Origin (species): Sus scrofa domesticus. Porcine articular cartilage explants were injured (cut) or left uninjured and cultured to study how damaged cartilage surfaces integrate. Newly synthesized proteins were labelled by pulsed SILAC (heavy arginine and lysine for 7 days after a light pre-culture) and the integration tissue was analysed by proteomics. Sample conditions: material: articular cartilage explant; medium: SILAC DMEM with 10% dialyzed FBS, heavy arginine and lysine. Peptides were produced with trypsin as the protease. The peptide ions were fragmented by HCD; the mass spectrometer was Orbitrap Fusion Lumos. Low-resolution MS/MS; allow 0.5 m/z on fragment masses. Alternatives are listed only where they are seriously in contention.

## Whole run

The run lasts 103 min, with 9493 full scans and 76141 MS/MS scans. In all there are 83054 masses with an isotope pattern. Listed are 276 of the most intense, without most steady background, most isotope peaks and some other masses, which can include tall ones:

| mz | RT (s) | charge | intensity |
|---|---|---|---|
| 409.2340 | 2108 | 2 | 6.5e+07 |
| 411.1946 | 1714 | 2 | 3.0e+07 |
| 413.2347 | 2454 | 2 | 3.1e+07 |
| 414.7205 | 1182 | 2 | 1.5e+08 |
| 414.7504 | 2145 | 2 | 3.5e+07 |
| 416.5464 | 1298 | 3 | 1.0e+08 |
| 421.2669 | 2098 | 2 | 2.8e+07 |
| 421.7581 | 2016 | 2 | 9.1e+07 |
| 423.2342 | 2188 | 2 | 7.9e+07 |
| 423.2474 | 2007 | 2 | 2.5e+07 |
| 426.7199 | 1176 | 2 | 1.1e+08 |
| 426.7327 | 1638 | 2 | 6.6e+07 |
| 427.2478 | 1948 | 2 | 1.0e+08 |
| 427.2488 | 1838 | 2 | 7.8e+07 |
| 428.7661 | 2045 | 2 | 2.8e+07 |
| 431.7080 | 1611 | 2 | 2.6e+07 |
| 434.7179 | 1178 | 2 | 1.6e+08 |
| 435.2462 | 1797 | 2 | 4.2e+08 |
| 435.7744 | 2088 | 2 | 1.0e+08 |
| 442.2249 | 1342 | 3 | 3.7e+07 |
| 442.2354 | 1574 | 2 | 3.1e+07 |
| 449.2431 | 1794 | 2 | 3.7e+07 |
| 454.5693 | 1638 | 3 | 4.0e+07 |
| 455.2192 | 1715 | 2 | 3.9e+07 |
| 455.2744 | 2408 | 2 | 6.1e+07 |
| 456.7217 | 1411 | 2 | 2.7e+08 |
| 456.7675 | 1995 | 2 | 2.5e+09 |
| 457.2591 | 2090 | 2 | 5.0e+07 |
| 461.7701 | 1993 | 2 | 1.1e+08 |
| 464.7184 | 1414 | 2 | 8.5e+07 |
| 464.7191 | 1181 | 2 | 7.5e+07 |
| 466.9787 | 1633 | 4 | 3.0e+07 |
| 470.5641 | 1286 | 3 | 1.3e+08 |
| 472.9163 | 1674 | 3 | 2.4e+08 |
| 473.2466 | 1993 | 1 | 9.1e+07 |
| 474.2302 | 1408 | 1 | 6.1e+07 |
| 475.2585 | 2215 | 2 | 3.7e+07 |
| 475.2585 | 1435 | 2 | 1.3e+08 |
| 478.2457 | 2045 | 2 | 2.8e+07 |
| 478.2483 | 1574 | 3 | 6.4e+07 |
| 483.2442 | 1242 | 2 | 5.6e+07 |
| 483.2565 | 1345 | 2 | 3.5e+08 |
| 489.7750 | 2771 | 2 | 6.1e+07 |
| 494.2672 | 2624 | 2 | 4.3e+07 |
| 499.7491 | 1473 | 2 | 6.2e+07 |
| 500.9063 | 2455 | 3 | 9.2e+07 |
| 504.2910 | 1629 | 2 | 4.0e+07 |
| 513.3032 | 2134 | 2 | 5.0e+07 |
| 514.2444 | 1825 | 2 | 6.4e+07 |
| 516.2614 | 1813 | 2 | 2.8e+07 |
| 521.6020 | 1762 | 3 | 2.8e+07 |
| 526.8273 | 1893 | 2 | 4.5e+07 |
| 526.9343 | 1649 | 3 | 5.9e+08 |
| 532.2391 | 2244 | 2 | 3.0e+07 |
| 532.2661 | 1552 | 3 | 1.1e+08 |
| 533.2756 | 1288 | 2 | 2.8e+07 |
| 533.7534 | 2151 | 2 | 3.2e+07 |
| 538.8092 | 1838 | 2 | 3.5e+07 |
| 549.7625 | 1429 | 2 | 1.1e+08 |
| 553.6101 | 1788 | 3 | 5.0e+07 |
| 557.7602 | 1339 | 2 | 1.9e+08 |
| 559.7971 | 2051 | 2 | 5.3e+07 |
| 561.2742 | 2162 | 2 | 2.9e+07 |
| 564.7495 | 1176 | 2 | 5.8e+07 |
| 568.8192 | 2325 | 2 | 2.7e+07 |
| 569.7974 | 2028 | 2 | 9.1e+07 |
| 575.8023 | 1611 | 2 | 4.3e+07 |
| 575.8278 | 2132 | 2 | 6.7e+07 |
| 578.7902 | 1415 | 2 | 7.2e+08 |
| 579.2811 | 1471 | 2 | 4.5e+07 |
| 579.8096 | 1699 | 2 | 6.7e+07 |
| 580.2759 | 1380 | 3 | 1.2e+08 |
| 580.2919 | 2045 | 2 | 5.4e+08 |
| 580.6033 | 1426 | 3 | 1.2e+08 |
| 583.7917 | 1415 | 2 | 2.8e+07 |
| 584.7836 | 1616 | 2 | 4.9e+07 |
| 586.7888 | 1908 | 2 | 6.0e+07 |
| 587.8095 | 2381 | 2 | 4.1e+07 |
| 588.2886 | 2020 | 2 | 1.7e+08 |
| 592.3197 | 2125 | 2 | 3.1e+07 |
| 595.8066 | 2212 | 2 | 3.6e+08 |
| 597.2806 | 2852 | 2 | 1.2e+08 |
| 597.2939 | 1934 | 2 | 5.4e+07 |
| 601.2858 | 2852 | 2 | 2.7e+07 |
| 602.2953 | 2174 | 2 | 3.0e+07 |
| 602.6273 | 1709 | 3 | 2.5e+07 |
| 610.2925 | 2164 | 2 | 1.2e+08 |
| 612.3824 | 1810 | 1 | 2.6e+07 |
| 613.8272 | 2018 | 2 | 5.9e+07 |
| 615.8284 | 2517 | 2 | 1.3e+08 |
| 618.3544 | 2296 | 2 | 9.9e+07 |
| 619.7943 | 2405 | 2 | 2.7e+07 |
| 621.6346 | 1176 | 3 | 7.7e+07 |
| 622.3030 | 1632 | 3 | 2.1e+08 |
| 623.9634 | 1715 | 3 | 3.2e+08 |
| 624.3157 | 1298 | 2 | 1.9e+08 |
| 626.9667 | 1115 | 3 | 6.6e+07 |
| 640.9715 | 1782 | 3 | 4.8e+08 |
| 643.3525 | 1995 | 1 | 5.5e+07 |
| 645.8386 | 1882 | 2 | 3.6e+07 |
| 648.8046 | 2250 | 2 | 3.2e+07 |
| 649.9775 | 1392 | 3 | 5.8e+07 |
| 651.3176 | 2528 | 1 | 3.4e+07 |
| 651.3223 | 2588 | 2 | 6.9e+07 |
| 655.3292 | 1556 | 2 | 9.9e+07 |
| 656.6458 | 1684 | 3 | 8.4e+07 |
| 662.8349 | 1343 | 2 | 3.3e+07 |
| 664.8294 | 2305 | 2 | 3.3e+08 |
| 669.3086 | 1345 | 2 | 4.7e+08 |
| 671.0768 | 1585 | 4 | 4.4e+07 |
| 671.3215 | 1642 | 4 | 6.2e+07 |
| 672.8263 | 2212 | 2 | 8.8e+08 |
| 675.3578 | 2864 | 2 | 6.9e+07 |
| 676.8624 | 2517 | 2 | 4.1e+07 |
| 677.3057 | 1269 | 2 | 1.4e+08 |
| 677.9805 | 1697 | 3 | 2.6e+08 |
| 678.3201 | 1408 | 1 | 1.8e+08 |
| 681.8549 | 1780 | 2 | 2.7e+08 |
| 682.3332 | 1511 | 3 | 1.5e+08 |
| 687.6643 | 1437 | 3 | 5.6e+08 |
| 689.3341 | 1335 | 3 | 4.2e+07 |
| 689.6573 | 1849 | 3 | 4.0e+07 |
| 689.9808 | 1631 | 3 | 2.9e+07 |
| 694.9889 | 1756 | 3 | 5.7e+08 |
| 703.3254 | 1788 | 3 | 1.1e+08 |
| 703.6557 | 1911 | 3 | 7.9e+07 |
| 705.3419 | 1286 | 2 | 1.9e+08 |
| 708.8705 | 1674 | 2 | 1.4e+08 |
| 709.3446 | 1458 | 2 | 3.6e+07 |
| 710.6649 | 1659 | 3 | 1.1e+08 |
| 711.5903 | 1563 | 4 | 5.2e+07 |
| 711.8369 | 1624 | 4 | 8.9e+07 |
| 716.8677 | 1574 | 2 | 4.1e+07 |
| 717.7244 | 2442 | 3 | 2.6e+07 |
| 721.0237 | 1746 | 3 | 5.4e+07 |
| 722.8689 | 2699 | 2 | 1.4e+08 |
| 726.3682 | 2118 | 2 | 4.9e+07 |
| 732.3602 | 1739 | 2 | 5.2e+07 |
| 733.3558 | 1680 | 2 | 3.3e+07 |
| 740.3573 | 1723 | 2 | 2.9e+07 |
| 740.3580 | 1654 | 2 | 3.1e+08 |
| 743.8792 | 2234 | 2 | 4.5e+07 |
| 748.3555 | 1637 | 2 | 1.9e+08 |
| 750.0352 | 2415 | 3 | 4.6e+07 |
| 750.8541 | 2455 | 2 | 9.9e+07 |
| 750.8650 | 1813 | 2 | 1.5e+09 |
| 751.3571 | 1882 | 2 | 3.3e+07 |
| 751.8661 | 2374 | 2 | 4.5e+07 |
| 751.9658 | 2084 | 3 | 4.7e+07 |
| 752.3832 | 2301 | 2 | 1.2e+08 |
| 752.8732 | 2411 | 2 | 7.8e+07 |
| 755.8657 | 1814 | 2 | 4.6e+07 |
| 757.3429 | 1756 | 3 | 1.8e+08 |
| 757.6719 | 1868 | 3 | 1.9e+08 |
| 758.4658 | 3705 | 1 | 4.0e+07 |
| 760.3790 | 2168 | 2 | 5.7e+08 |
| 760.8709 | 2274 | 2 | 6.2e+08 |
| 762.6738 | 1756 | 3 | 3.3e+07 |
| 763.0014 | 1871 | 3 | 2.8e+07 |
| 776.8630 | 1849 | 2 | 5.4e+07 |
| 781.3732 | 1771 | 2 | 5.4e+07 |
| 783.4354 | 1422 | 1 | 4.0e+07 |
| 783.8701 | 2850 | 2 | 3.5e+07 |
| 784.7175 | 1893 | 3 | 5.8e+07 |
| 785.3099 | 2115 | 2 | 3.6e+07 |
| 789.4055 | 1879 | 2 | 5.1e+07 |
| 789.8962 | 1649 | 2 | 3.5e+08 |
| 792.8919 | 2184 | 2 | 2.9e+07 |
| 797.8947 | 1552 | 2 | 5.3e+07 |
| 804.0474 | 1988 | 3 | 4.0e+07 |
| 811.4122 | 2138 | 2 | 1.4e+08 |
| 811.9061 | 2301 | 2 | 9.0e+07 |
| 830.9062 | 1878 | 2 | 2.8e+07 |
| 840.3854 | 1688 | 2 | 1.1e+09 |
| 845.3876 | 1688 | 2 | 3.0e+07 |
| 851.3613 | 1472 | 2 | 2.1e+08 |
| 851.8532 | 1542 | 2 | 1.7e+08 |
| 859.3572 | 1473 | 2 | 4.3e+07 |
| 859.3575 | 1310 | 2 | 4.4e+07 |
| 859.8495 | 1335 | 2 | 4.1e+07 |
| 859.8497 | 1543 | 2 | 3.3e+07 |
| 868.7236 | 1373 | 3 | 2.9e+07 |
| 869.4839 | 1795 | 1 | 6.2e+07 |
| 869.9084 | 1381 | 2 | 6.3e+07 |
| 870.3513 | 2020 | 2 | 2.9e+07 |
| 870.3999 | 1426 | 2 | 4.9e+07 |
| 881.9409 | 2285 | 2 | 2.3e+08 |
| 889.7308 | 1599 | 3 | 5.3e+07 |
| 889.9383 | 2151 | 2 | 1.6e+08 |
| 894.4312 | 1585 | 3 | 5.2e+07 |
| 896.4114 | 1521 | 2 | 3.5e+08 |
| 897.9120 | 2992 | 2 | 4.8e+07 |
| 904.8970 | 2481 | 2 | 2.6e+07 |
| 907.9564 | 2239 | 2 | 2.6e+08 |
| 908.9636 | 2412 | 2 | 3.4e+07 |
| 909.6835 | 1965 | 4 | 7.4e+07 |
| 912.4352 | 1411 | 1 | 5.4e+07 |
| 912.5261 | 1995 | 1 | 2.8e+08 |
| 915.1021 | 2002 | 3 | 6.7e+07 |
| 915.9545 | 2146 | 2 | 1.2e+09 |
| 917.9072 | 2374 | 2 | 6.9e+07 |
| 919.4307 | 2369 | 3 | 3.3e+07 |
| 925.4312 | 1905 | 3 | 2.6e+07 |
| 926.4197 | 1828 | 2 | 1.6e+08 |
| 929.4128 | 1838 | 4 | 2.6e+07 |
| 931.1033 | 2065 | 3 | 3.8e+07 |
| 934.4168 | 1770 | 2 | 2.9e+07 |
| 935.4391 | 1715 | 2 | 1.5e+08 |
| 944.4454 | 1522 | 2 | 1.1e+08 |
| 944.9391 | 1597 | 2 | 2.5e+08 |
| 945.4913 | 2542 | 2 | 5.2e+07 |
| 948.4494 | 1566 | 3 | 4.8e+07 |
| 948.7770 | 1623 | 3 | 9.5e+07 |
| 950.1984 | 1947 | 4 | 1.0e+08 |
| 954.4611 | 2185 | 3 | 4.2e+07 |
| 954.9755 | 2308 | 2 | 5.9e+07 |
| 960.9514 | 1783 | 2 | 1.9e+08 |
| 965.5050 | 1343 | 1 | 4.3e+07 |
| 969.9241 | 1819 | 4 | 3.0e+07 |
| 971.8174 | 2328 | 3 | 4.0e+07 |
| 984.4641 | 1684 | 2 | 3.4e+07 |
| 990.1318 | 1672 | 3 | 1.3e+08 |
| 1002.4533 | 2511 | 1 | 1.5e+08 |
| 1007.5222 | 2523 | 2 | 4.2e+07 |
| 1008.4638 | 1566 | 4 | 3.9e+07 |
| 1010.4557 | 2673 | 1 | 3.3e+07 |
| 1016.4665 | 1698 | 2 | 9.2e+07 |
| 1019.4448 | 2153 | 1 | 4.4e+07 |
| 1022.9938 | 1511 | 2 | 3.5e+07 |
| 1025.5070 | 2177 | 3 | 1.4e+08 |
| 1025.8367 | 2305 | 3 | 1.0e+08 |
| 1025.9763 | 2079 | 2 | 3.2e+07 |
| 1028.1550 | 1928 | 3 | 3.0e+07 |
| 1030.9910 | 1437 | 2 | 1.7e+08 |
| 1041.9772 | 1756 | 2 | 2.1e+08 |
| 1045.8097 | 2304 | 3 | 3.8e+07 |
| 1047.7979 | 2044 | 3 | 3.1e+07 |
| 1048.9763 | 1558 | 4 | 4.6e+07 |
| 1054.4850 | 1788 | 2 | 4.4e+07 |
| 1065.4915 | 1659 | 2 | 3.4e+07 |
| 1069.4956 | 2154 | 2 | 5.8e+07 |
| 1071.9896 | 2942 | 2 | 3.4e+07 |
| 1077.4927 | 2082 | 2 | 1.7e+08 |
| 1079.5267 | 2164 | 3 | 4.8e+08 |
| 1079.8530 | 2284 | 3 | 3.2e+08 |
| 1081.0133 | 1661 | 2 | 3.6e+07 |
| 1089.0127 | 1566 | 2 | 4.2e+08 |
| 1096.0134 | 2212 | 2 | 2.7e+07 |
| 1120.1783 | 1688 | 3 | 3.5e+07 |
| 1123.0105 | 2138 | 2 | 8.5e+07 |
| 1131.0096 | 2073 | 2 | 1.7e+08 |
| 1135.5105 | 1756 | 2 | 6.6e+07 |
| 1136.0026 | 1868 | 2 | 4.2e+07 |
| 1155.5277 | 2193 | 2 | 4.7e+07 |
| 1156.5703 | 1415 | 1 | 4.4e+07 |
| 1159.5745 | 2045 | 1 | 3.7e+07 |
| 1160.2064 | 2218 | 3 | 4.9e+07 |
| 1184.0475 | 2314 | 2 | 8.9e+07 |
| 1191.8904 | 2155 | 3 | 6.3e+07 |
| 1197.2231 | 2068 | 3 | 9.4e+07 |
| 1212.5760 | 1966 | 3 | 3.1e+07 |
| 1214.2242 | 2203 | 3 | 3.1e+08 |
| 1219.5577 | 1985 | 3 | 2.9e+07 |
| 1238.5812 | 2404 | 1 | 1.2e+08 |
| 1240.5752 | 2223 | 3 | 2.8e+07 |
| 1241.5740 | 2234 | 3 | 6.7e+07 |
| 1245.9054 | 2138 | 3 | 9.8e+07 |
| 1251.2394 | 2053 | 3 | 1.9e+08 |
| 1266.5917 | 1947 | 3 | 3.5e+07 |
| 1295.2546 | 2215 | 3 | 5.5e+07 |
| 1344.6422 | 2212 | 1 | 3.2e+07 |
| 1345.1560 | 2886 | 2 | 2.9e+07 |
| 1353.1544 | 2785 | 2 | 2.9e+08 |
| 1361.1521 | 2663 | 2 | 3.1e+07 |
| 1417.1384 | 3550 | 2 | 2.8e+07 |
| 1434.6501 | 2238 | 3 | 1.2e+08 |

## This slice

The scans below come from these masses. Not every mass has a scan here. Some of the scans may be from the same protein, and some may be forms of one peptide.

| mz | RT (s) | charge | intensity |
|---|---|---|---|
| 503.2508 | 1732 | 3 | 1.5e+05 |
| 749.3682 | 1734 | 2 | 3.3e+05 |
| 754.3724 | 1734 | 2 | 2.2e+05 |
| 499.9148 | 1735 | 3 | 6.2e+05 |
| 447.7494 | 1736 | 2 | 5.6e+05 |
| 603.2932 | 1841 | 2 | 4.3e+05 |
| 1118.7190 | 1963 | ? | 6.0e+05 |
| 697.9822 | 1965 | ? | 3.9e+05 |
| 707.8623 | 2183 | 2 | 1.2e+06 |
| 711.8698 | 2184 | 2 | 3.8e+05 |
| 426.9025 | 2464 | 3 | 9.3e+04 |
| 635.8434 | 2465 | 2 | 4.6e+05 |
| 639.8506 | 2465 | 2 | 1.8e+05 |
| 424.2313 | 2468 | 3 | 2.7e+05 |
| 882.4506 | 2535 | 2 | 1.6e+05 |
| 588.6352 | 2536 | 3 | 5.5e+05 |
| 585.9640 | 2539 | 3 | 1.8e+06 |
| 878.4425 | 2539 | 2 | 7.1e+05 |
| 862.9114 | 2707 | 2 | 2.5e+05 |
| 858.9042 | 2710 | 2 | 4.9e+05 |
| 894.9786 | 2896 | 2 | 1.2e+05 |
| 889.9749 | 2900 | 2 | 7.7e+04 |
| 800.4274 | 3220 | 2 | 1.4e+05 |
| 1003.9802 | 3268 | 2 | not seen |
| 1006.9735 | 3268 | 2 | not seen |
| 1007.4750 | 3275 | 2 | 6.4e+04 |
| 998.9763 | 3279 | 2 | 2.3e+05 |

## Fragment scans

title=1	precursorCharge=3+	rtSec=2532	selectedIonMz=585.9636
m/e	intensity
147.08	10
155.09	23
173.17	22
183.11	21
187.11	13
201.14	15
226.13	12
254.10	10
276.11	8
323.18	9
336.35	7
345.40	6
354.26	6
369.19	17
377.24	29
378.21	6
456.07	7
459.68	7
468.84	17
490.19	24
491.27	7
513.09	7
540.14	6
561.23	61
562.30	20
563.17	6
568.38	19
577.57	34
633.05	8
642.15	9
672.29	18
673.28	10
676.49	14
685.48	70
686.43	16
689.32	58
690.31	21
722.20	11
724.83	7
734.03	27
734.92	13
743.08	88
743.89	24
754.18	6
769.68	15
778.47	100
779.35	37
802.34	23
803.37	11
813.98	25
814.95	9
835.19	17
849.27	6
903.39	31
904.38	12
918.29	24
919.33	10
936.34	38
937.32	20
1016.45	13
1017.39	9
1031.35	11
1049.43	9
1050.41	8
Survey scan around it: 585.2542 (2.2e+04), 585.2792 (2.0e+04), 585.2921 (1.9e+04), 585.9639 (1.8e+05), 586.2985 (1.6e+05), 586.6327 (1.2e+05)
Annotation: y1 147.08, b2 201.14, b3-H2O 254.10, y2 276.11, y6++ 345.40, y3 377.24, y3 13C 378.21, b5-H2O 456.07, b9-H2O++ 468.84, y4 490.19, y4 13C 491.27, y5 561.23, y5 13C 562.30, y10-H2O++ 568.38, y10++ 577.57, y6-NH3 672.29, y6-NH3 13C 673.28, y12++ 685.48, y6 689.32, b7-H2O 722.20, y13++ 743.08, y14++ 778.47, y7 802.34, y7 13C 803.37, y15++ 813.98, y8 903.39, y8 13C 904.38, b9-H2O 936.34, b9-H2O 13C 937.32, y9 1016.45, y9 13C 1017.39, b10-H2O 1049.43
Best candidate: EAADSEHLTLQALTEK (secure)
Protein: Cytoskeleton-associated protein 4 (A0A480YZR2)

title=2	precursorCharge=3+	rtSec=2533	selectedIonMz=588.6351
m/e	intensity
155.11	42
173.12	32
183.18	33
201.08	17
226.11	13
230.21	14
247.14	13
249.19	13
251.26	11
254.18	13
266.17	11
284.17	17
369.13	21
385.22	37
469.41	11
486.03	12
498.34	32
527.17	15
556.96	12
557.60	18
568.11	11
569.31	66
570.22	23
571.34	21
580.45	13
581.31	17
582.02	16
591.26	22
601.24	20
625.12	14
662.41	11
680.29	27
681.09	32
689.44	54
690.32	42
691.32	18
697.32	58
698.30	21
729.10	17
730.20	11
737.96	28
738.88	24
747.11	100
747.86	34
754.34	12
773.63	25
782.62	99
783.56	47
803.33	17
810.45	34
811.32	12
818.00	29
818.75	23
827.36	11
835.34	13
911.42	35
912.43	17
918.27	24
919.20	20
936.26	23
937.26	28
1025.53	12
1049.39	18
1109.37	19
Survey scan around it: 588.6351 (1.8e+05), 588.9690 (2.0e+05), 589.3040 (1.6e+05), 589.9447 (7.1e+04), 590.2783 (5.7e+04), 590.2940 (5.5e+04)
Compared with scan 1, this peptide measures about 8.01 Da heavier. Recurring here: scan 1's b2. Moved by the same mass: that scan's y1 to 155.11, y2 to 284.17, y3 to 385.22, y4 to 498.34, y5 to 569.31.
Annotation: y1 155.11, a2 173.12, b2 201.08, b3-H2O 254.18, y2-H2O 266.17, y2 284.17, b4-H2O 369.13, y3 385.22, y4 498.34, y5 569.31, y5 13C 570.22, y10++ 581.31, y12++ 689.44, y6 697.32, y6 13C 698.30, y13-H2O++ 737.96, y13++ 747.11, y14++ 782.62, y7 810.45, y7 13C 811.32, y15++ 818.00, b8-H2O 835.34, y8 911.42, y8 13C 912.43
Best candidate: EAADSEHLTLQALTEK[+8.0142] (secure)
Protein: Cytoskeleton-associated protein 4 (A0A480YZR2)

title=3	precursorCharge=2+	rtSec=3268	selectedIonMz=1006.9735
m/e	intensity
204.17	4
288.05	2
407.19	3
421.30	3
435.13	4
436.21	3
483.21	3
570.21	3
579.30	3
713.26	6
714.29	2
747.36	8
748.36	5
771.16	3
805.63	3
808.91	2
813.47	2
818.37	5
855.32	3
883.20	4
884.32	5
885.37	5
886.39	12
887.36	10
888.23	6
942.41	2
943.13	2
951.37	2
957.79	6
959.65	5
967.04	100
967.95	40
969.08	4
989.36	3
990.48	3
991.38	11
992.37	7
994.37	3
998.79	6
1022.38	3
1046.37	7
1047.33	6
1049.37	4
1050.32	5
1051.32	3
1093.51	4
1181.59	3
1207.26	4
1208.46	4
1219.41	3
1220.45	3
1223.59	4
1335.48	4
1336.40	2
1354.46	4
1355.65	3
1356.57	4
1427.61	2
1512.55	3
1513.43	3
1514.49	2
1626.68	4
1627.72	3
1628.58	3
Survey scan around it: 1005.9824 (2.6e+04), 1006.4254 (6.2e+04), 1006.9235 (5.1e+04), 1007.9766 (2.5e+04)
Annotation: b3 288.05, y3 421.30, b5-H2O 483.21, b6-H2O 570.21, y5 579.30, y13++ 713.26, y7 747.36, y7 13C 748.36, y18++ 942.41, y9 991.38, y9 13C 992.37, a10 994.37, b10 1022.38, a13 1335.48, y12 1354.46, y12 13C 1355.65, y14 1512.55, y14 13C 1513.43, y15 1626.68, y15 13C 1627.72
Best candidate: ETGVNSAM[+15.9949]DTPFPAGTFVR (secure)
Protein: Retinoic acid receptor responder protein 2 (RARRES2, A0A4X1UNM4)

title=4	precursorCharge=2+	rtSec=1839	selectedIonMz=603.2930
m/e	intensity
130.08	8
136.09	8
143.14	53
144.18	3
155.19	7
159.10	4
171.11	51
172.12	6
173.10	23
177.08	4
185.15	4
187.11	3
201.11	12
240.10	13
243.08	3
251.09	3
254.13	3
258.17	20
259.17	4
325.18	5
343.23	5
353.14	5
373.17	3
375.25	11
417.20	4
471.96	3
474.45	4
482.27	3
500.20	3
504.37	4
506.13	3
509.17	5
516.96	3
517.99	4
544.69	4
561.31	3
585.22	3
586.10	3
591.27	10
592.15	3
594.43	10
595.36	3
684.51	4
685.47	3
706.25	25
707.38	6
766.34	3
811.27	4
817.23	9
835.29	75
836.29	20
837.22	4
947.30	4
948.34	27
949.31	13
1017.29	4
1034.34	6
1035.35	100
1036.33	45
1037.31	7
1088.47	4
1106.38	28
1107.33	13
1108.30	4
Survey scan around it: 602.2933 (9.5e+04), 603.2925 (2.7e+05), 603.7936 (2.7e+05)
Annotation: immonium Y 136.09, a2 143.14, y1 155.19, b2 171.11, b3-H2O 240.10, b3 258.17, a4 343.23, b4-H2O 353.14, y3 375.25, b5-H2O 482.27, b5 500.20, y4 504.37, y5 591.27, y5 13C 592.15, parent-H2O++ 594.43, y6 706.25, y6 13C 707.38, y7-H2O 817.23, y7 835.29, y7 13C 836.29, y8 948.34, y8 13C 949.31, y9 1035.35, y9 13C 1036.33, y10-H2O 1088.47, y10 1106.38, y10 13C 1107.33
Best candidate: VASLEDSEGYK[+8.0142] (secure)
Protein: Cytoskeleton-associated protein 4 (A0A480YZR2)

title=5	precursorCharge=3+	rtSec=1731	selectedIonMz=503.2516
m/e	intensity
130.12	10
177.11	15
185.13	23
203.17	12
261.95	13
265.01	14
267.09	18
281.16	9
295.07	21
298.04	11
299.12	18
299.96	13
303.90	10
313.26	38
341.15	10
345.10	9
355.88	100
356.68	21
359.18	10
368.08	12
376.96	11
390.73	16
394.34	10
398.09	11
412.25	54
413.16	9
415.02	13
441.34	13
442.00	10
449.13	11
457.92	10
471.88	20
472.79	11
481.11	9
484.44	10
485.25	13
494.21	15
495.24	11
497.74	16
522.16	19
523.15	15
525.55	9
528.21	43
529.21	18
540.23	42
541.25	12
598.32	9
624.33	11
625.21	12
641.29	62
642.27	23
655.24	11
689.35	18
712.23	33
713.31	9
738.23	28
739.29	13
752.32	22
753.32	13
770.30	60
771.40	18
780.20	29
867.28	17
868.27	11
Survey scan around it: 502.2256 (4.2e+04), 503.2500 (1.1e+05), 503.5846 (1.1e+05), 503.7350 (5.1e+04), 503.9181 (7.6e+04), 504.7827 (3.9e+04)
Annotation: y1 185.13, y2-H2O 295.07, y2 313.26, b3 368.08, y3 412.25, y3 13C 413.16, b4 528.21, b4 13C 529.21, y4 540.23, y4 13C 541.25, b10++ 598.32, b5 625.21, y5 641.29, y5 13C 642.27, b6 738.23, b6 13C 739.29, y6 770.30, y6 13C 771.40, b7 867.28, b7 13C 868.27
Best candidate: MVHC[+57.0215]PIETQVQR[+10.0083] (secure)
Protein: Retinoic acid receptor responder protein 2 (RARRES2, A0A4X1UNM4)

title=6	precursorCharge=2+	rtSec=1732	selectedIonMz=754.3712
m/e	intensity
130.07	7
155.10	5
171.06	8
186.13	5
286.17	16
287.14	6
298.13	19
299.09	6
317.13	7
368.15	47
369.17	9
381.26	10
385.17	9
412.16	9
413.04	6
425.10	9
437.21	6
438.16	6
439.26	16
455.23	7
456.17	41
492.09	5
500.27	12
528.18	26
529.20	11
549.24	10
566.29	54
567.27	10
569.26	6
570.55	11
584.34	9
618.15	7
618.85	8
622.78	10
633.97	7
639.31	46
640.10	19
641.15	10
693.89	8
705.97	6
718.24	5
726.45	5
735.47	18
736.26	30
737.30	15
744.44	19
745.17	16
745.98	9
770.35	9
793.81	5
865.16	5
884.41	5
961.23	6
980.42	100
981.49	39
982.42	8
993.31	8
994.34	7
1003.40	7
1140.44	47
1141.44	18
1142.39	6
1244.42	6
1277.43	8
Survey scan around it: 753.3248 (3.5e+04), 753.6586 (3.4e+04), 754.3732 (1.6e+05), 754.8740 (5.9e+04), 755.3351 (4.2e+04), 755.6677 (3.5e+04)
Same neutral mass as scan 5, at another charge and at about the same time. Shared peaks include that scan's b3, b4, y3 and y6.
Annotation: b3 368.15, b3 13C 369.17, y3 412.16, a4 500.27, b4 528.18, b4 13C 529.20, y10++ 639.31, parent-H2O++ 745.17, y6 770.35, y8 980.42, y8 13C 981.49, y9 1140.44, y9 13C 1141.44, y10 1277.43
Best candidate: MVHC[+57.0215]PIETQVQR[+10.0083] (secure)
Protein: Retinoic acid receptor responder protein 2 (RARRES2, A0A4X1UNM4)

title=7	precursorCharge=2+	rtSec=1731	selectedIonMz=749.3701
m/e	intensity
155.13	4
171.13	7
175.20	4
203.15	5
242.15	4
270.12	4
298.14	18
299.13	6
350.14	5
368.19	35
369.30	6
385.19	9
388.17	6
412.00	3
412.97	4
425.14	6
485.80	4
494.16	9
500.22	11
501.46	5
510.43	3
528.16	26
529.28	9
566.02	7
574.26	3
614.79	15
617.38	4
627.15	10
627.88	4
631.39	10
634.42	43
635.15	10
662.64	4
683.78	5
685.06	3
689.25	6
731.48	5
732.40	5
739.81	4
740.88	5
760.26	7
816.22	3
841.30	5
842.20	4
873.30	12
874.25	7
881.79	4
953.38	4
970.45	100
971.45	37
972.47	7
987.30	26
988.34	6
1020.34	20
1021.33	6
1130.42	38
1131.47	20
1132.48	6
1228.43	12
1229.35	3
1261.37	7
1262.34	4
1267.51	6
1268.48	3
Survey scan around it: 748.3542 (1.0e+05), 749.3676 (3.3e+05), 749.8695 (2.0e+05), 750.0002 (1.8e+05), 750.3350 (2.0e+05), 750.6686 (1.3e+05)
Against scan 6, the neutral mass is about 10.00 Da lighter. Recurring here: scan 6's b3 and b4. Shifted by that mass, divided by the ion's charge: that scan's y6 to 760.26, y8 to 970.45, y9 to 1130.42, y10 to 1267.51, y10++ to 634.42.
Annotation: y1 175.20, a2 203.15, b3-H2O 350.14, b3 368.19, b3 13C 369.30, y3-NH3 385.19, y8++ 485.80, a4 500.22, b4 528.16, b4 13C 529.28, y5 631.39, y10++ 634.42, y11++ 683.78, y6 760.26, y7 873.30, y7 13C 874.25, y8-NH3 953.38, y8 970.45, y8 13C 971.45, y9 1130.42, y9 13C 1131.47, y10 1267.51, y10 13C 1268.48
Best candidate: MVHC[+57.0215]PIETQVQR (secure)
Protein: Retinoic acid receptor responder protein 2 (RARRES2, A0A4X1UNM4)

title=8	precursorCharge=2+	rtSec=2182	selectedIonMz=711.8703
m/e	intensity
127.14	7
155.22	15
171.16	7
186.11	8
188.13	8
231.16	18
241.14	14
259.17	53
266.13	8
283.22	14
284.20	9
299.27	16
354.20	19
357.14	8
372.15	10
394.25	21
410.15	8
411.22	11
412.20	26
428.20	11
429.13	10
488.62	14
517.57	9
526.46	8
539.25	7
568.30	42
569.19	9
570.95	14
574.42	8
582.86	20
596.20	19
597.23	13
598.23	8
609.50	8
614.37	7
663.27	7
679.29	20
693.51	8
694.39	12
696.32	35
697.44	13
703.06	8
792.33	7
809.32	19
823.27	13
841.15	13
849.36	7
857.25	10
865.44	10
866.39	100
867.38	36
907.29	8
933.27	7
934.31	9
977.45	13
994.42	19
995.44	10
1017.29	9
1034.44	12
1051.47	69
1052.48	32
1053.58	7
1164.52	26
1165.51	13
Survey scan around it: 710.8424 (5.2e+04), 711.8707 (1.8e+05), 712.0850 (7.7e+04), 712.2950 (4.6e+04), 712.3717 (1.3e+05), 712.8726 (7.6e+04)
Annotation: y1 155.22, a2 231.16, b2-H2O 241.14, b2 259.17, y2-NH3 266.13, y2 283.22, b3-H2O 354.20, b3 372.15, y3-H2O 394.25, b4-H2O 411.22, y3 412.20, y10++ 526.46, b5-H2O 539.25, y5 568.30, y5 13C 569.19, y11++ 582.86, b6-H2O 596.20, b6 614.37, y6-NH3 679.29, y6 696.32, y6 13C 697.44, parent-H2O++ 703.06, y7-NH3 792.33, y7 809.32, y8-NH3 849.36, y8 866.39, y8 13C 867.38, y9-NH3 977.45, y9 or b10-NH3 994.42, y10-NH3 1034.44, y10 1051.47, y10 13C 1052.48, y11 1164.52, y11 13C 1165.51
Best candidate: EELGQGLQGVEQK[+8.0142] (secure)
Protein: Cytoskeleton-associated protein 4 (A0A480YZR2)

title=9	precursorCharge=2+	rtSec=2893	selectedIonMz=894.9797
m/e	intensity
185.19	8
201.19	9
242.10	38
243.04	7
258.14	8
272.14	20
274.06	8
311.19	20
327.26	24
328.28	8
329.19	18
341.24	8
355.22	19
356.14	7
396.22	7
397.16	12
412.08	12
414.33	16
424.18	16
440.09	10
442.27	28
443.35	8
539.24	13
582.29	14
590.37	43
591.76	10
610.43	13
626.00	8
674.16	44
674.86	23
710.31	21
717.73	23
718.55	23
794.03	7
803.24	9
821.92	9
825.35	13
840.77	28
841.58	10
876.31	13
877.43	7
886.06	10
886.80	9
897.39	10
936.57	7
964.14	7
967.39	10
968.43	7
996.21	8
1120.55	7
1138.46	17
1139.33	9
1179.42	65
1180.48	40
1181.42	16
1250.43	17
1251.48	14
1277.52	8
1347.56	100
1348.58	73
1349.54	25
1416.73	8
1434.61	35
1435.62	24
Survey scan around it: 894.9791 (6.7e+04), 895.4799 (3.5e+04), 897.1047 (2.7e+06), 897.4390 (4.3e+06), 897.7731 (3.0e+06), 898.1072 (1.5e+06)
Annotation: y1 or b2 185.19, b3 242.10, a4 327.26, y3 or b4 355.22, y4 412.08, b5-H2O 424.18, b5 442.27, b5 13C 443.35, b6 539.24, a7 582.29, y13++ 590.37, b7 610.43, y14++ 626.00, y15++ 674.16, y8 710.31, y16++ 717.73, y9 825.35, parent-H2O++ 886.06, a11 936.57, y11 967.39, y11 13C 968.43, y13 1179.42, y13 13C 1180.48, y14 1250.43, y14 13C 1251.48, y15 1347.56, y15 13C 1348.58, b17-H2O or y16-H2O 1416.73, y16 1434.61, y16 13C 1435.62
Best candidate: LAGLSPAPDAADGGLAGAVR[+10.0083] (secure)
Protein: a variant or close relative of Cytoskeleton-associated protein 4 (A0A480YZR2)

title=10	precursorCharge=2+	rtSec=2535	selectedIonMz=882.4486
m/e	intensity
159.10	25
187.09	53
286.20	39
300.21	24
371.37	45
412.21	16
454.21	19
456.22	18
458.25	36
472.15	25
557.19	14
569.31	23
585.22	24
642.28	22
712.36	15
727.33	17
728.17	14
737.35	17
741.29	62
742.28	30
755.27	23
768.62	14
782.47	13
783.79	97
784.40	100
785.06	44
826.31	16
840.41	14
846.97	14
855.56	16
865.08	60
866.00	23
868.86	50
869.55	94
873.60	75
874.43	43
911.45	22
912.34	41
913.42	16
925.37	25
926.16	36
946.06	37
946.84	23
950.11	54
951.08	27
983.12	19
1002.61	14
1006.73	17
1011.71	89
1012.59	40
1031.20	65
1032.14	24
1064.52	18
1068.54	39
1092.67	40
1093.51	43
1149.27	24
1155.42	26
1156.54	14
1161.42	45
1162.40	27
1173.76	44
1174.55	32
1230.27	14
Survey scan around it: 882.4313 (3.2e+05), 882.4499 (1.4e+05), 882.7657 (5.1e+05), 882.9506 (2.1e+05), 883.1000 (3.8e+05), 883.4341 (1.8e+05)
Annotation: none made
Best candidate: none found

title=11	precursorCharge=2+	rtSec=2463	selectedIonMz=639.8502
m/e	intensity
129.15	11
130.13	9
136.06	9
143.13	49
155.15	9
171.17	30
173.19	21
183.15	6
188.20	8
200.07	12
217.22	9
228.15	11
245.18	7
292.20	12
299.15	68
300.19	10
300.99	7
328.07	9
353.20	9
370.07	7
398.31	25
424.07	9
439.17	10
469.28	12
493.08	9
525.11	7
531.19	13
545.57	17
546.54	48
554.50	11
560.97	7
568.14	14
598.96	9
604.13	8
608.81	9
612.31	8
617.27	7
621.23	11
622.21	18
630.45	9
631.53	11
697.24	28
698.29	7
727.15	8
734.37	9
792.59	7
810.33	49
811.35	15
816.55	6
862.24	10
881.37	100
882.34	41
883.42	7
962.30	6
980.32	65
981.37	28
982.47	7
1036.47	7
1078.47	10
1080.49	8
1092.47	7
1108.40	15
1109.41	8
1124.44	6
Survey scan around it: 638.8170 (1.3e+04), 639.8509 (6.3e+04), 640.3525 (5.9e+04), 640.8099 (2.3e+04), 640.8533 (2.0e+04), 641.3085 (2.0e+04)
Annotation: a2 143.13, y1 155.15, b2 171.17, y2 292.20, b3 299.15, a4 370.07, b4 398.31, y3 439.17, b5 469.28, y4 568.14, y5 697.24, y5 13C 698.29, y6 810.33, y6 13C 811.35, y7 881.37, y7 13C 882.34, y8-H2O 962.30, y8 980.32, y8 13C 981.37, y9 1108.40, y9 13C 1109.41, b10 1124.44
Best candidate: GLQVALEEFHK[+8.0142] (secure)
Protein: Retinoic acid receptor responder protein 2 (RARRES2, A0A4X1UNM4)

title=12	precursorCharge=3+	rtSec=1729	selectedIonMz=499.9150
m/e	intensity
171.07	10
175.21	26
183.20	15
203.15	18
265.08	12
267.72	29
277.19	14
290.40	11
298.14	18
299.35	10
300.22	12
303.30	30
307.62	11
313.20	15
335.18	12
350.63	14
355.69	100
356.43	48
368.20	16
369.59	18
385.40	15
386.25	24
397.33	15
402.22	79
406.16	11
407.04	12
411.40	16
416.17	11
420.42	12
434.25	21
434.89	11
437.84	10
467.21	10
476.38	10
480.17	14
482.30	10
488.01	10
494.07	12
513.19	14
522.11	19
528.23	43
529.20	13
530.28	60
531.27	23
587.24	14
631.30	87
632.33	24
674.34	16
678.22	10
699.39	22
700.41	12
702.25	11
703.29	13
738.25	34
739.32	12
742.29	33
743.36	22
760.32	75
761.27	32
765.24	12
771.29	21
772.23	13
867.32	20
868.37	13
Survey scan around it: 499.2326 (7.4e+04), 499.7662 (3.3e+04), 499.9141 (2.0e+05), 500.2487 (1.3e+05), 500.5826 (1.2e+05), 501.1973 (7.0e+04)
Same neutral mass as scan 7, at another charge and at about the same time. Shared peaks include that scan's b3, b4, y1, y5 and y6.
Annotation: y1 175.21, y2 303.30, b5++ 313.20, b3 368.20, b6++ 369.59, y3 402.22, b7++ 434.25, parent-H2O+++ 494.07, b4 528.23, b4 13C 529.20, y4 530.28, y4 13C 531.27, y5 631.30, y5 13C 632.33, b6 738.25, b6 13C 739.32, y6 760.32, y6 13C 761.27, b7 867.32, b7 13C 868.37
Best candidate: MVHC[+57.0215]PIETQVQR (secure)
Protein: Retinoic acid receptor responder protein 2 (RARRES2, A0A4X1UNM4)

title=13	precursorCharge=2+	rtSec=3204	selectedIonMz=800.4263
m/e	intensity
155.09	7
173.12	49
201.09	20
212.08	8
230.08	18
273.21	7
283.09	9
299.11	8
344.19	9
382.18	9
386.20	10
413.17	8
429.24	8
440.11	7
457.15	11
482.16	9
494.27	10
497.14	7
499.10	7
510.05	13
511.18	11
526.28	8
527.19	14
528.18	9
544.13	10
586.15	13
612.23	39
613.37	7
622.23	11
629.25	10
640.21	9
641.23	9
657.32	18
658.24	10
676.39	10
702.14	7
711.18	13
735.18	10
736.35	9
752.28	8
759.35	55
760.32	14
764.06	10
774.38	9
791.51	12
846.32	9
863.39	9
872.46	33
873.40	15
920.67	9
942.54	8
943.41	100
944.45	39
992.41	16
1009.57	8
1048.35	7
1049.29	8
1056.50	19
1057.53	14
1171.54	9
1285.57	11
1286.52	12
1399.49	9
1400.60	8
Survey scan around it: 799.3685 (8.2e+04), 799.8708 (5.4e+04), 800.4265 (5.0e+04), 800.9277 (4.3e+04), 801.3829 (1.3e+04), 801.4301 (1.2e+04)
Annotation: y1 155.09, a2 173.12, b2 201.09, y2 283.09, y3 382.18, b4-NH3 413.17, y4-NH3 494.27, y4 511.18, b5-H2O 526.28, b5-NH3 527.19, b5 544.13, y5 612.23, y5 13C 613.37, a6 629.25, b6-NH3 640.21, b6 657.32, b6 13C 658.24, b7-NH3 711.18, y6 759.35, y6 13C 760.32, parent-H2O++ 791.51, y7 872.46, y7 13C 873.40, y8 943.41, y8 13C 944.45, y9 1056.50, y9 13C 1057.53, y11 1285.57, y12 1399.49, y12 13C 1400.60
Best candidate: SINDNIAIFTEVQK[+8.0142] (secure)
Protein: Cytoskeleton-associated protein 4 (A0A480YZR2)

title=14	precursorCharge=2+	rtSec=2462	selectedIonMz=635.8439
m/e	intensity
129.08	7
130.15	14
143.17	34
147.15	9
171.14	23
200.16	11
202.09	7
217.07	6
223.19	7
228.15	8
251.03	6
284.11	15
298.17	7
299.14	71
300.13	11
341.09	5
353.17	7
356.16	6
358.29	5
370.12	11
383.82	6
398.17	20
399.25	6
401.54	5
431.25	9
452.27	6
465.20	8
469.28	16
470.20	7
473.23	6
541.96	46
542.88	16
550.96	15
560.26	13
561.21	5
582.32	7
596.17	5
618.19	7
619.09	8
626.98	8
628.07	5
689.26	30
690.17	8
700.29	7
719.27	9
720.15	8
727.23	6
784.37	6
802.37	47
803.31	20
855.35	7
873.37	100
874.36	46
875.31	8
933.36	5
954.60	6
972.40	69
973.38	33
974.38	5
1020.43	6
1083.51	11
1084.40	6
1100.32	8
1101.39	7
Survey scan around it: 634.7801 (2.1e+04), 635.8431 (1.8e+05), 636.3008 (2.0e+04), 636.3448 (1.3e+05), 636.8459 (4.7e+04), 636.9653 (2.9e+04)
Against scan 11, this peptide measures about 8.01 Da lighter. The peaks in common include that scan's b2, b3, b4 and b5. Moved by the same mass: that scan's y1 to 147.15, y2 to 284.11, y3 to 431.25, y4 to 560.26, y5 to 689.26.
Annotation: y1-H2O 129.08, y1-NH3 130.15, a2 143.17, y1 147.15, b2 171.14, y2 284.11, b3 299.14, a4 370.12, b4 398.17, b4 13C 399.25, y3 431.25, b5-NH3 452.27, b5 469.28, b5 13C 470.20, y9-H2O++ 541.96, y9++ 550.96, y4 560.26, y4 13C 561.21, b6 582.32, parent-H2O++ 626.98, y5 689.26, y5 13C 690.17, y6-H2O 784.37, y6 802.37, y6 13C 803.31, y7-H2O 855.35, y7 873.37, y7 13C 874.36, y8-H2O 954.60, y8 972.40, y8 13C 973.38, y9-NH3 1083.51, y9-NH3 13C 1084.40
Best candidate: GLQVALEEFHK (secure)
Protein: Retinoic acid receptor responder protein 2 (RARRES2, A0A4X1UNM4)

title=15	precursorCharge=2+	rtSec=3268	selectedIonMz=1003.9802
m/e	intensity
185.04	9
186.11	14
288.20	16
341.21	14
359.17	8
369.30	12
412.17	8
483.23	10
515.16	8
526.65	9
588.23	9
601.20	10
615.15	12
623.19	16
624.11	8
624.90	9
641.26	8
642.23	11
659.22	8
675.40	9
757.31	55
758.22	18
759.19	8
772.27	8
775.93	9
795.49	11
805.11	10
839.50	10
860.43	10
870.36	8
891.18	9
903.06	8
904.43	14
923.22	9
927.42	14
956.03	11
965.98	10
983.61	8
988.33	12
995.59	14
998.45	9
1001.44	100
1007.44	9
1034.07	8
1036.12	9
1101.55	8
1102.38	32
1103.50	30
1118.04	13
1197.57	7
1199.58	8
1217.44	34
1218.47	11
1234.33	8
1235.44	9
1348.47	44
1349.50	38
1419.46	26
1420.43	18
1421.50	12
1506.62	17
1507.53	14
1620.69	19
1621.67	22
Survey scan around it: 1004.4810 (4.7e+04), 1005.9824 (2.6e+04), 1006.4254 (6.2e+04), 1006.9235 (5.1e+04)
Against scan 3, the neutral mass is about 5.99 Da lighter. Recurring here: scan 3's b3. Shifted by that mass: that scan's y12 to 1348.47, y14 to 1506.62, y15 to 1620.69.
Annotation: y1 185.04, b3 288.20, a4 359.17, b5-H2O 483.23, y4-NH3 515.16, b6 588.23, b7-H2O 641.26, b7-NH3 or y6-H2O 642.23, b7 659.22, y7 757.31, y7 13C 758.22, b8-H2O 772.27, y16++ 860.43, y8 904.43, y9-H2O 983.61, b10-H2O 988.33, y9 1001.44, y10 1102.38, y11-H2O 1199.58, y11 1217.44, y11 13C 1218.47, y12 1348.47, y12 13C 1349.50, y13 1419.46, y13 13C 1420.43, y14 1506.62, y14 13C 1507.53, y15 1620.69, y15 13C 1621.67
Best candidate: ETGVNSAMDTPFPAGTFVR[+10.0083] (secure)
Protein: Retinoic acid receptor responder protein 2 (RARRES2, A0A4X1UNM4)

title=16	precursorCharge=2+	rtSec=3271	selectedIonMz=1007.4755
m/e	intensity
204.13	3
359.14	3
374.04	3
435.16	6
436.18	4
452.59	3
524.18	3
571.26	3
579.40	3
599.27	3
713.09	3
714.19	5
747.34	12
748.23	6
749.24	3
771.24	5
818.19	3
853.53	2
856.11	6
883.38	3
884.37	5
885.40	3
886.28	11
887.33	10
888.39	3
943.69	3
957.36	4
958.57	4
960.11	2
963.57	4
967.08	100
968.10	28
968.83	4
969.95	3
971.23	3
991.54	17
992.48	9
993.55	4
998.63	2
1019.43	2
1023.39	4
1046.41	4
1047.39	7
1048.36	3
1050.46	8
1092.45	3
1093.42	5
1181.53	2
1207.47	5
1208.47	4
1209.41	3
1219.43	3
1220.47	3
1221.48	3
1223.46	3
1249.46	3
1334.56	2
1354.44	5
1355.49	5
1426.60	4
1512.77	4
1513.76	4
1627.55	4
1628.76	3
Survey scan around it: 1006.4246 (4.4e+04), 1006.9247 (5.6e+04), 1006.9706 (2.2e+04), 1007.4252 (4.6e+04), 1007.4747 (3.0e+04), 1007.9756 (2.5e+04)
Annotation: a4 359.14, b6-NH3 571.26, y5 579.40, y7 747.34, y7 13C 748.23, y9 991.54, y9 13C 992.48, y10 1092.45, y11 1207.47, y11 13C 1208.47, b12-NH3 1249.46, y12 1354.44, y12 13C 1355.49, y14 1512.77, y14 13C 1513.76
Best candidate: ETGVNSAM[+15.9949]DTPFPAGTFVR at M+1 (probable)
Protein: Retinoic acid receptor responder protein 2 (RARRES2, A0A4X1UNM4)

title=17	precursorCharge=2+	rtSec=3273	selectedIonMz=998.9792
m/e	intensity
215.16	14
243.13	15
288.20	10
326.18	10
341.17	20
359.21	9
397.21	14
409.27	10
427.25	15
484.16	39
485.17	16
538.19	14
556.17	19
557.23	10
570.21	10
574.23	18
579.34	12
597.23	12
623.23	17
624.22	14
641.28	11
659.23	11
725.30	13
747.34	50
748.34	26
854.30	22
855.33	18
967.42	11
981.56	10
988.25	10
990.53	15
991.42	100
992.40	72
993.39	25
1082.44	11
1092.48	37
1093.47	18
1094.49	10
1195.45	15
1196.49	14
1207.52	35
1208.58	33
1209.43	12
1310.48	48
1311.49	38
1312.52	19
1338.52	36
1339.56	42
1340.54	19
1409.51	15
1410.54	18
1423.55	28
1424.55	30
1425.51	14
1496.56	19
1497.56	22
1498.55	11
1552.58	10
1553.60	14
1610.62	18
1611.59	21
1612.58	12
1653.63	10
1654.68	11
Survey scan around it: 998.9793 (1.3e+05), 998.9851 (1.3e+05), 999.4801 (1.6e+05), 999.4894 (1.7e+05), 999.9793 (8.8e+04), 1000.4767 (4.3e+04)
Against scan 15, this peptide measures about 10.00 Da lighter. Shared peaks include scan 15's b7. Moved by the same mass: scan 15's y7 to 747.34, y9 to 991.42, y10 to 1092.48, y11 to 1207.52, y12 to 1338.52.
Annotation: b5-NH3 484.16, b5-NH3 13C 485.17, b6-H2O 570.21, y5 579.34, b7-H2O 641.28, b7 659.23, y7 747.34, y7 13C 748.34, b10-H2O 988.25, y9 991.42, y9 13C 992.40, y10 1092.48, y10 13C 1093.47, y11 1207.52, y11 13C 1208.58, y12 1338.52, y13 1409.51, y14 1496.56, y15 1610.62, y15 13C 1611.59
Best candidate: ETGVNSAMDTPFPAGTFVR (secure)
Protein: Retinoic acid receptor responder protein 2 (RARRES2, A0A4X1UNM4)

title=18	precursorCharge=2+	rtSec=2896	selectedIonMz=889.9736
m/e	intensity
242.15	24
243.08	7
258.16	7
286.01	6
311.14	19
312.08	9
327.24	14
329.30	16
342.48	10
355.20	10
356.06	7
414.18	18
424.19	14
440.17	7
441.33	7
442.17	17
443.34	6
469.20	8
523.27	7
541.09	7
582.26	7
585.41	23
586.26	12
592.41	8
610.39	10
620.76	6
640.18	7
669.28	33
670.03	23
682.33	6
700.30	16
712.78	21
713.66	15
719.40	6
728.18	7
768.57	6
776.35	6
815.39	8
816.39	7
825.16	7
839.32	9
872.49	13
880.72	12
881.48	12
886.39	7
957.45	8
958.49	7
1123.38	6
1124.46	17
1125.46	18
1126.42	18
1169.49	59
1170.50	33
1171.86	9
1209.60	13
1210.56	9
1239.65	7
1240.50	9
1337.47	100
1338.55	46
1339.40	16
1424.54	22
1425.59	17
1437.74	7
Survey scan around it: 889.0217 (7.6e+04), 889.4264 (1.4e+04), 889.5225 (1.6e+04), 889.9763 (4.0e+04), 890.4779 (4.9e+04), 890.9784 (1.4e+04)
Against scan 9, the neutral mass is about 10.01 Da lighter. Recurring here: scan 9's b3, b5 and b7. Moved by the same mass, divided by the ion's charge: scan 9's y8 to 700.30, y9 to 815.39, y11 to 957.45, y13 to 1169.49, y13++ to 585.41.
Annotation: b3 242.15, a4 or y3-H2O 327.24, b4 355.20, a5 414.18, b5-H2O 424.19, b5 442.17, b5 13C 443.34, a7 582.26, y13++ 585.41, b7-H2O 592.41, b7 610.39, y14++ 620.76, y15++ 669.28, y8-H2O 682.33, y8 700.30, y16++ 712.78, y9 815.39, parent-H2O++ 880.72, y10 886.39, y11 957.45, y13 1169.49, y13 13C 1170.50, y14 1240.50, y15 1337.47, y15 13C 1338.55, y16 1424.54, y16 13C 1425.59
Best candidate: LAGLSPAPDAADGGLAGAVR (secure)
Protein: a variant or close relative of Cytoskeleton-associated protein 4 (A0A480YZR2)

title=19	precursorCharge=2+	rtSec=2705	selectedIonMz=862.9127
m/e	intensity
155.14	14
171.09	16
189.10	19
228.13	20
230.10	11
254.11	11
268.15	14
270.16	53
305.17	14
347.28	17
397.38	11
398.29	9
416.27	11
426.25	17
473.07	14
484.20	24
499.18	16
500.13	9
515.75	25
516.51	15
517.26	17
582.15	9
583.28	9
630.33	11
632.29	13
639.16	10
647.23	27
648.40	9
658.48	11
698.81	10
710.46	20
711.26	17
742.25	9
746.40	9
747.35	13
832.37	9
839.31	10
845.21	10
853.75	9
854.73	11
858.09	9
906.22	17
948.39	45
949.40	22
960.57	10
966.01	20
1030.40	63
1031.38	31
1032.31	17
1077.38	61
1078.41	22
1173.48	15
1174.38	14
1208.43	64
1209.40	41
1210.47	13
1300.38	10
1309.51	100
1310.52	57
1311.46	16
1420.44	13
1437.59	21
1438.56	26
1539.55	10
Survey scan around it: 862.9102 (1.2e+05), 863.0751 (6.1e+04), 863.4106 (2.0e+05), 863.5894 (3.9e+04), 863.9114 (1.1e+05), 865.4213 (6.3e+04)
Annotation: y1 155.14, b2-H2O 171.09, b2 189.10, y2 254.11, b3-H2O 270.16, b4 416.27, y4 484.20, b5-H2O 499.18, b5 517.26, y5-NH3 or b6-H2O 630.33, y5 647.23, y5 13C 648.40, y6 746.40, parent-H2O++ 853.75, y8 948.39, y8 13C 949.40, y9 1077.38, y10 1208.43, y10 13C 1209.40, y11 1309.51, y11 13C 1310.52, y12 1437.59
Best candidate: STVQTMESDVYTEVK[+8.0142] (secure)
Protein: Cytoskeleton-associated protein 4 (A0A480YZR2)

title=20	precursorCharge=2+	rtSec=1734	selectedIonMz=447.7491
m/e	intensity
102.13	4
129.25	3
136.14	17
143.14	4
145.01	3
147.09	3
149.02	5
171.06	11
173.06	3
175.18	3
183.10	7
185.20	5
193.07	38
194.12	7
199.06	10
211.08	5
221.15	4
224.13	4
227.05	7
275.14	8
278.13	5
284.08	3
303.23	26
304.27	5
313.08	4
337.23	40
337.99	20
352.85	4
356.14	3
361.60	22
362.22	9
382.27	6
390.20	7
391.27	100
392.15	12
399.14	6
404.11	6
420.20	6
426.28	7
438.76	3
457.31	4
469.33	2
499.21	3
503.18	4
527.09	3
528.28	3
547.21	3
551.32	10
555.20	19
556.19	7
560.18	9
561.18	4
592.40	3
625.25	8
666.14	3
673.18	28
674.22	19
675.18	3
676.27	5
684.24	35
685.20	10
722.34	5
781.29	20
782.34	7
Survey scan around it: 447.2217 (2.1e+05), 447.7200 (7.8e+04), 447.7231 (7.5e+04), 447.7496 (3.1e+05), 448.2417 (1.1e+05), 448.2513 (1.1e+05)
Annotation: a2 183.10, y1 185.20, b2-H2O 193.07, b2 211.08, y2 313.08, y6++ 391.27, y3 426.28, y4 555.20, y4 13C 556.19, y5 684.24, y5 13C 685.20, y6 781.29, y6 13C 782.34
Best candidate: LPEEIQR[+10.0083] (secure)
Protein: Cytoskeleton-associated protein 4 (A0A480YZR2)

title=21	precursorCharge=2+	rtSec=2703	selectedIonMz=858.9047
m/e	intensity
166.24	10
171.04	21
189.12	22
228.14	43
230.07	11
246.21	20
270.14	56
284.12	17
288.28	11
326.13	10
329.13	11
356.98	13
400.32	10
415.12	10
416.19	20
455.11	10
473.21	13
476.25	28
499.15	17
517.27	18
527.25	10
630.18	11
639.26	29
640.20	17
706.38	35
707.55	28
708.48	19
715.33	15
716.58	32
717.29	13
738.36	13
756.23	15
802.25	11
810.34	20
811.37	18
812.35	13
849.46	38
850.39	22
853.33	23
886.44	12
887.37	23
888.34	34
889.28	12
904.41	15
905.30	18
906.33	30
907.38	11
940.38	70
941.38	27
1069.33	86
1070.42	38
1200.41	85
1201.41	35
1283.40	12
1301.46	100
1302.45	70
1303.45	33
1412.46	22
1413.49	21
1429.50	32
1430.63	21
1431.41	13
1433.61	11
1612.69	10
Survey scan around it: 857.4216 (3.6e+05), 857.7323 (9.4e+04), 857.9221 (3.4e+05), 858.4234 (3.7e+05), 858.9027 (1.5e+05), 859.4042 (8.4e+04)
Against scan 19, the neutral mass is about 8.02 Da lighter. Shared peaks include scan 19's b2, b4 and b5. Moved by the same mass: scan 19's y2 to 246.21, y4 to 476.25, y5 to 639.26, y6 to 738.36, y8 to 940.38.
Annotation: b2-H2O 171.04, b2 189.12, y2-H2O 228.14, y2 246.21, b3-H2O 270.14, b4 416.19, y4 476.25, b5-H2O 499.15, b5 517.27, b6-H2O 630.18, y5 639.26, y12-H2O++ 706.38, y12++ 715.33, y6 738.36, parent-H2O++ 849.46, y7 853.33, y8 940.38, y8 13C 941.38, y9 1069.33, y9 13C 1070.42, y10 1200.41, y10 13C 1201.41, y11 1301.46, y11 13C 1302.45, y12 1429.50, y12 13C 1430.63, y14-NH3 1612.69
Best candidate: STVQTMESDVYTEVK (secure)
Protein: Cytoskeleton-associated protein 4 (A0A480YZR2)

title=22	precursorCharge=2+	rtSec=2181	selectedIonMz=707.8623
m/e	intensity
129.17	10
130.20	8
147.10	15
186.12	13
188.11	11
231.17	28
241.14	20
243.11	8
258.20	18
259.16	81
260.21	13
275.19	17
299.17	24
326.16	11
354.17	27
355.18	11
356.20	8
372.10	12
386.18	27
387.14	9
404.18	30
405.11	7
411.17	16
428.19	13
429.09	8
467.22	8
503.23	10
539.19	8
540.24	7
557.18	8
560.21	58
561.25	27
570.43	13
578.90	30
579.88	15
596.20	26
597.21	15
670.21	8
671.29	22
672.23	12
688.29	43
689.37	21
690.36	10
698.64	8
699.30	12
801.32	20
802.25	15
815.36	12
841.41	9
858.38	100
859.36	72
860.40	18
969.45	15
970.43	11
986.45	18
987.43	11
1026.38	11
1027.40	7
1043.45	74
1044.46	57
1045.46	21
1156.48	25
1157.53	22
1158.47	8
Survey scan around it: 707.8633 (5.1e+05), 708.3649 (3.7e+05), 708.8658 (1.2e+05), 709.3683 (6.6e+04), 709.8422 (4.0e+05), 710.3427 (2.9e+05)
Against scan 8, this peptide measures about 8.02 Da lighter. Recurring here: that scan's b2 and b3. Moved by the same mass: that scan's y1 to 147.10, y2 to 275.19, y3 to 404.18, y5 to 560.21, y6 to 688.29.
Annotation: y1 147.10, a2 231.17, b2 259.16, y2 275.19, b3-H2O 354.17, b3 372.10, y3 404.18, y3 13C 405.11, b4-H2O 411.17, b4 429.09, y4 503.23, b5-H2O 539.19, b5 557.18, y5 560.21, y5 13C 561.25, y11++ 578.90, b6-H2O 596.20, y6-H2O 670.21, y6-NH3 671.29, y6-NH3 13C 672.23, y6 688.29, y6 13C 689.37, parent-H2O++ 698.64, y7 801.32, y8-NH3 841.41, y8 858.38, y9-NH3 969.45, y9-NH3 13C 970.43, y9 986.45, y9 13C 987.43, y10 1043.45, y10 13C 1044.46, y11 1156.48, y11 13C 1157.53
Best candidate: EELGQGLQGVEQK (secure)
Protein: Cytoskeleton-associated protein 4 (A0A480YZR2)

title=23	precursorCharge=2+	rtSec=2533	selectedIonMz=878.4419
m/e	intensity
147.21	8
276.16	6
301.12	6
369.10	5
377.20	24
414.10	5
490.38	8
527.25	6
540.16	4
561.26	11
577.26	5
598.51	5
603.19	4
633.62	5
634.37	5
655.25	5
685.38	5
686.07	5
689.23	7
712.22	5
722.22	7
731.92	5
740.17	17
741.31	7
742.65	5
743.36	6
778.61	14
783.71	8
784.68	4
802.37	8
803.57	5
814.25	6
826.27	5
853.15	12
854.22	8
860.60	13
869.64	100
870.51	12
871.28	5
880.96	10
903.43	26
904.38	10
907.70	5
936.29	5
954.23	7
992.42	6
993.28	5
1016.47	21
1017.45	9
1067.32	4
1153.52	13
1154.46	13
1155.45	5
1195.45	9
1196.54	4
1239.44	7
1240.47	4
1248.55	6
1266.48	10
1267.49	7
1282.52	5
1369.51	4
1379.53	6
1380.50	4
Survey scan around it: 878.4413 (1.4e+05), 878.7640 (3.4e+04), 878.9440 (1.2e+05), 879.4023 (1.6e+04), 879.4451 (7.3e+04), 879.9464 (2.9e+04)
Same neutral mass as scan 1, at another charge and at about the same time. Shared peaks include scan 1's y5, y6, y7, y8, y9, y10++, y12++ and y14++.
Annotation: y2 276.16, b4-H2O 369.10, y3 377.20, y5 561.26, y10++ 577.26, b6 603.19, y12++ 685.38, y6 689.23, a7 712.22, b7-H2O 722.22, b7 740.17, b7 13C 741.31, y14++ 778.61, y7 802.37, y7 13C 803.57, b8 853.15, b8 13C 854.22, parent-H2O++ 869.64, y8 903.43, y8 13C 904.38, b9-H2O 936.29, b9 954.23, y9 1016.47, y9 13C 1017.45, b10 1067.32, y10 1153.52, b11 1195.45, b11 13C 1196.54, b12-H2O 1248.55, b12 1266.48, b12 13C 1267.49, y11 1282.52, b13 1379.53, b13 13C 1380.50
Best candidate: EAADSEHLTLQALTEK (secure)
Protein: Cytoskeleton-associated protein 4 (A0A480YZR2)

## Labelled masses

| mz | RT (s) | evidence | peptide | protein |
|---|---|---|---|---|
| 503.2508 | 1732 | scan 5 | MVHC[+57.0215]PIETQVQR[+10.0083] | RARRES2 |
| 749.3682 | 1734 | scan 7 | MVHC[+57.0215]PIETQVQR | RARRES2 |
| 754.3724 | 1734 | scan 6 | MVHC[+57.0215]PIETQVQR[+10.0083] | RARRES2 |
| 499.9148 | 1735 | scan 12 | MVHC[+57.0215]PIETQVQR | RARRES2 |
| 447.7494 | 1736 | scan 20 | LPEEIQR[+10.0083] | Cytoskeleton-associated protein 4 (A0A480YZR2) |
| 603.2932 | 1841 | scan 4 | VASLEDSEGYK[+8.0142] | Cytoskeleton-associated protein 4 (A0A480YZR2) |
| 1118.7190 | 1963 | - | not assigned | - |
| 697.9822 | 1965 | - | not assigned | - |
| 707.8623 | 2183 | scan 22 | EELGQGLQGVEQK | Cytoskeleton-associated protein 4 (A0A480YZR2) |
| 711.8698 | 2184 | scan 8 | EELGQGLQGVEQK[+8.0142] | Cytoskeleton-associated protein 4 (A0A480YZR2) |
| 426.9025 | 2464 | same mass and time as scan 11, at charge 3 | GLQVALEEFHK[+8.0142] | RARRES2 |
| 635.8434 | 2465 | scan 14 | GLQVALEEFHK | RARRES2 |
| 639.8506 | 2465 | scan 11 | GLQVALEEFHK[+8.0142] | RARRES2 |
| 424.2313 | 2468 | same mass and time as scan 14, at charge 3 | GLQVALEEFHK | RARRES2 |
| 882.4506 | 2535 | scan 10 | not assigned | - |
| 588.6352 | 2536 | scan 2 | EAADSEHLTLQALTEK[+8.0142] | Cytoskeleton-associated protein 4 (A0A480YZR2) |
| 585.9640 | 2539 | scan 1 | EAADSEHLTLQALTEK | Cytoskeleton-associated protein 4 (A0A480YZR2) |
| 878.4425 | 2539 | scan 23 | EAADSEHLTLQALTEK | Cytoskeleton-associated protein 4 (A0A480YZR2) |
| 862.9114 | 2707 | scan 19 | STVQTMESDVYTEVK[+8.0142] | Cytoskeleton-associated protein 4 (A0A480YZR2) |
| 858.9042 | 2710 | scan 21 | STVQTMESDVYTEVK | Cytoskeleton-associated protein 4 (A0A480YZR2) |
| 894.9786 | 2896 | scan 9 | LAGLSPAPDAADGGLAGAVR[+10.0083] | a variant or close relative of Cytoskeleton-associated protein 4 (A0A480YZR2) |
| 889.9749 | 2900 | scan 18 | LAGLSPAPDAADGGLAGAVR | a variant or close relative of Cytoskeleton-associated protein 4 (A0A480YZR2) |
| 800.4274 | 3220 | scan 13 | SINDNIAIFTEVQK[+8.0142] | Cytoskeleton-associated protein 4 (A0A480YZR2) |
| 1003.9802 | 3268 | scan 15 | ETGVNSAMDTPFPAGTFVR[+10.0083] | RARRES2 |
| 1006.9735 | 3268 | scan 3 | ETGVNSAM[+15.9949]DTPFPAGTFVR | RARRES2 |
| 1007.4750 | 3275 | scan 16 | ETGVNSAM[+15.9949]DTPFPAGTFVR at M+1 | RARRES2 |
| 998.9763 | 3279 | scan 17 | ETGVNSAMDTPFPAGTFVR | RARRES2 |

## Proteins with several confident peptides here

- Scans 1, 2, 4, 8, 9, 13, 18, 19, 20, 21, 22 and 23: 7 peptides of Cytoskeleton-associated protein 4 (A0A480YZR2) or of its close relatives.
- Scans 3, 5, 6, 7, 11, 12, 14, 15, 16 and 17: 3 peptides of Retinoic acid receptor responder protein 2 (RARRES2, A0A4X1UNM4). These scans cover residues 265-275, 285-303 and 350-361 of its 399 residues.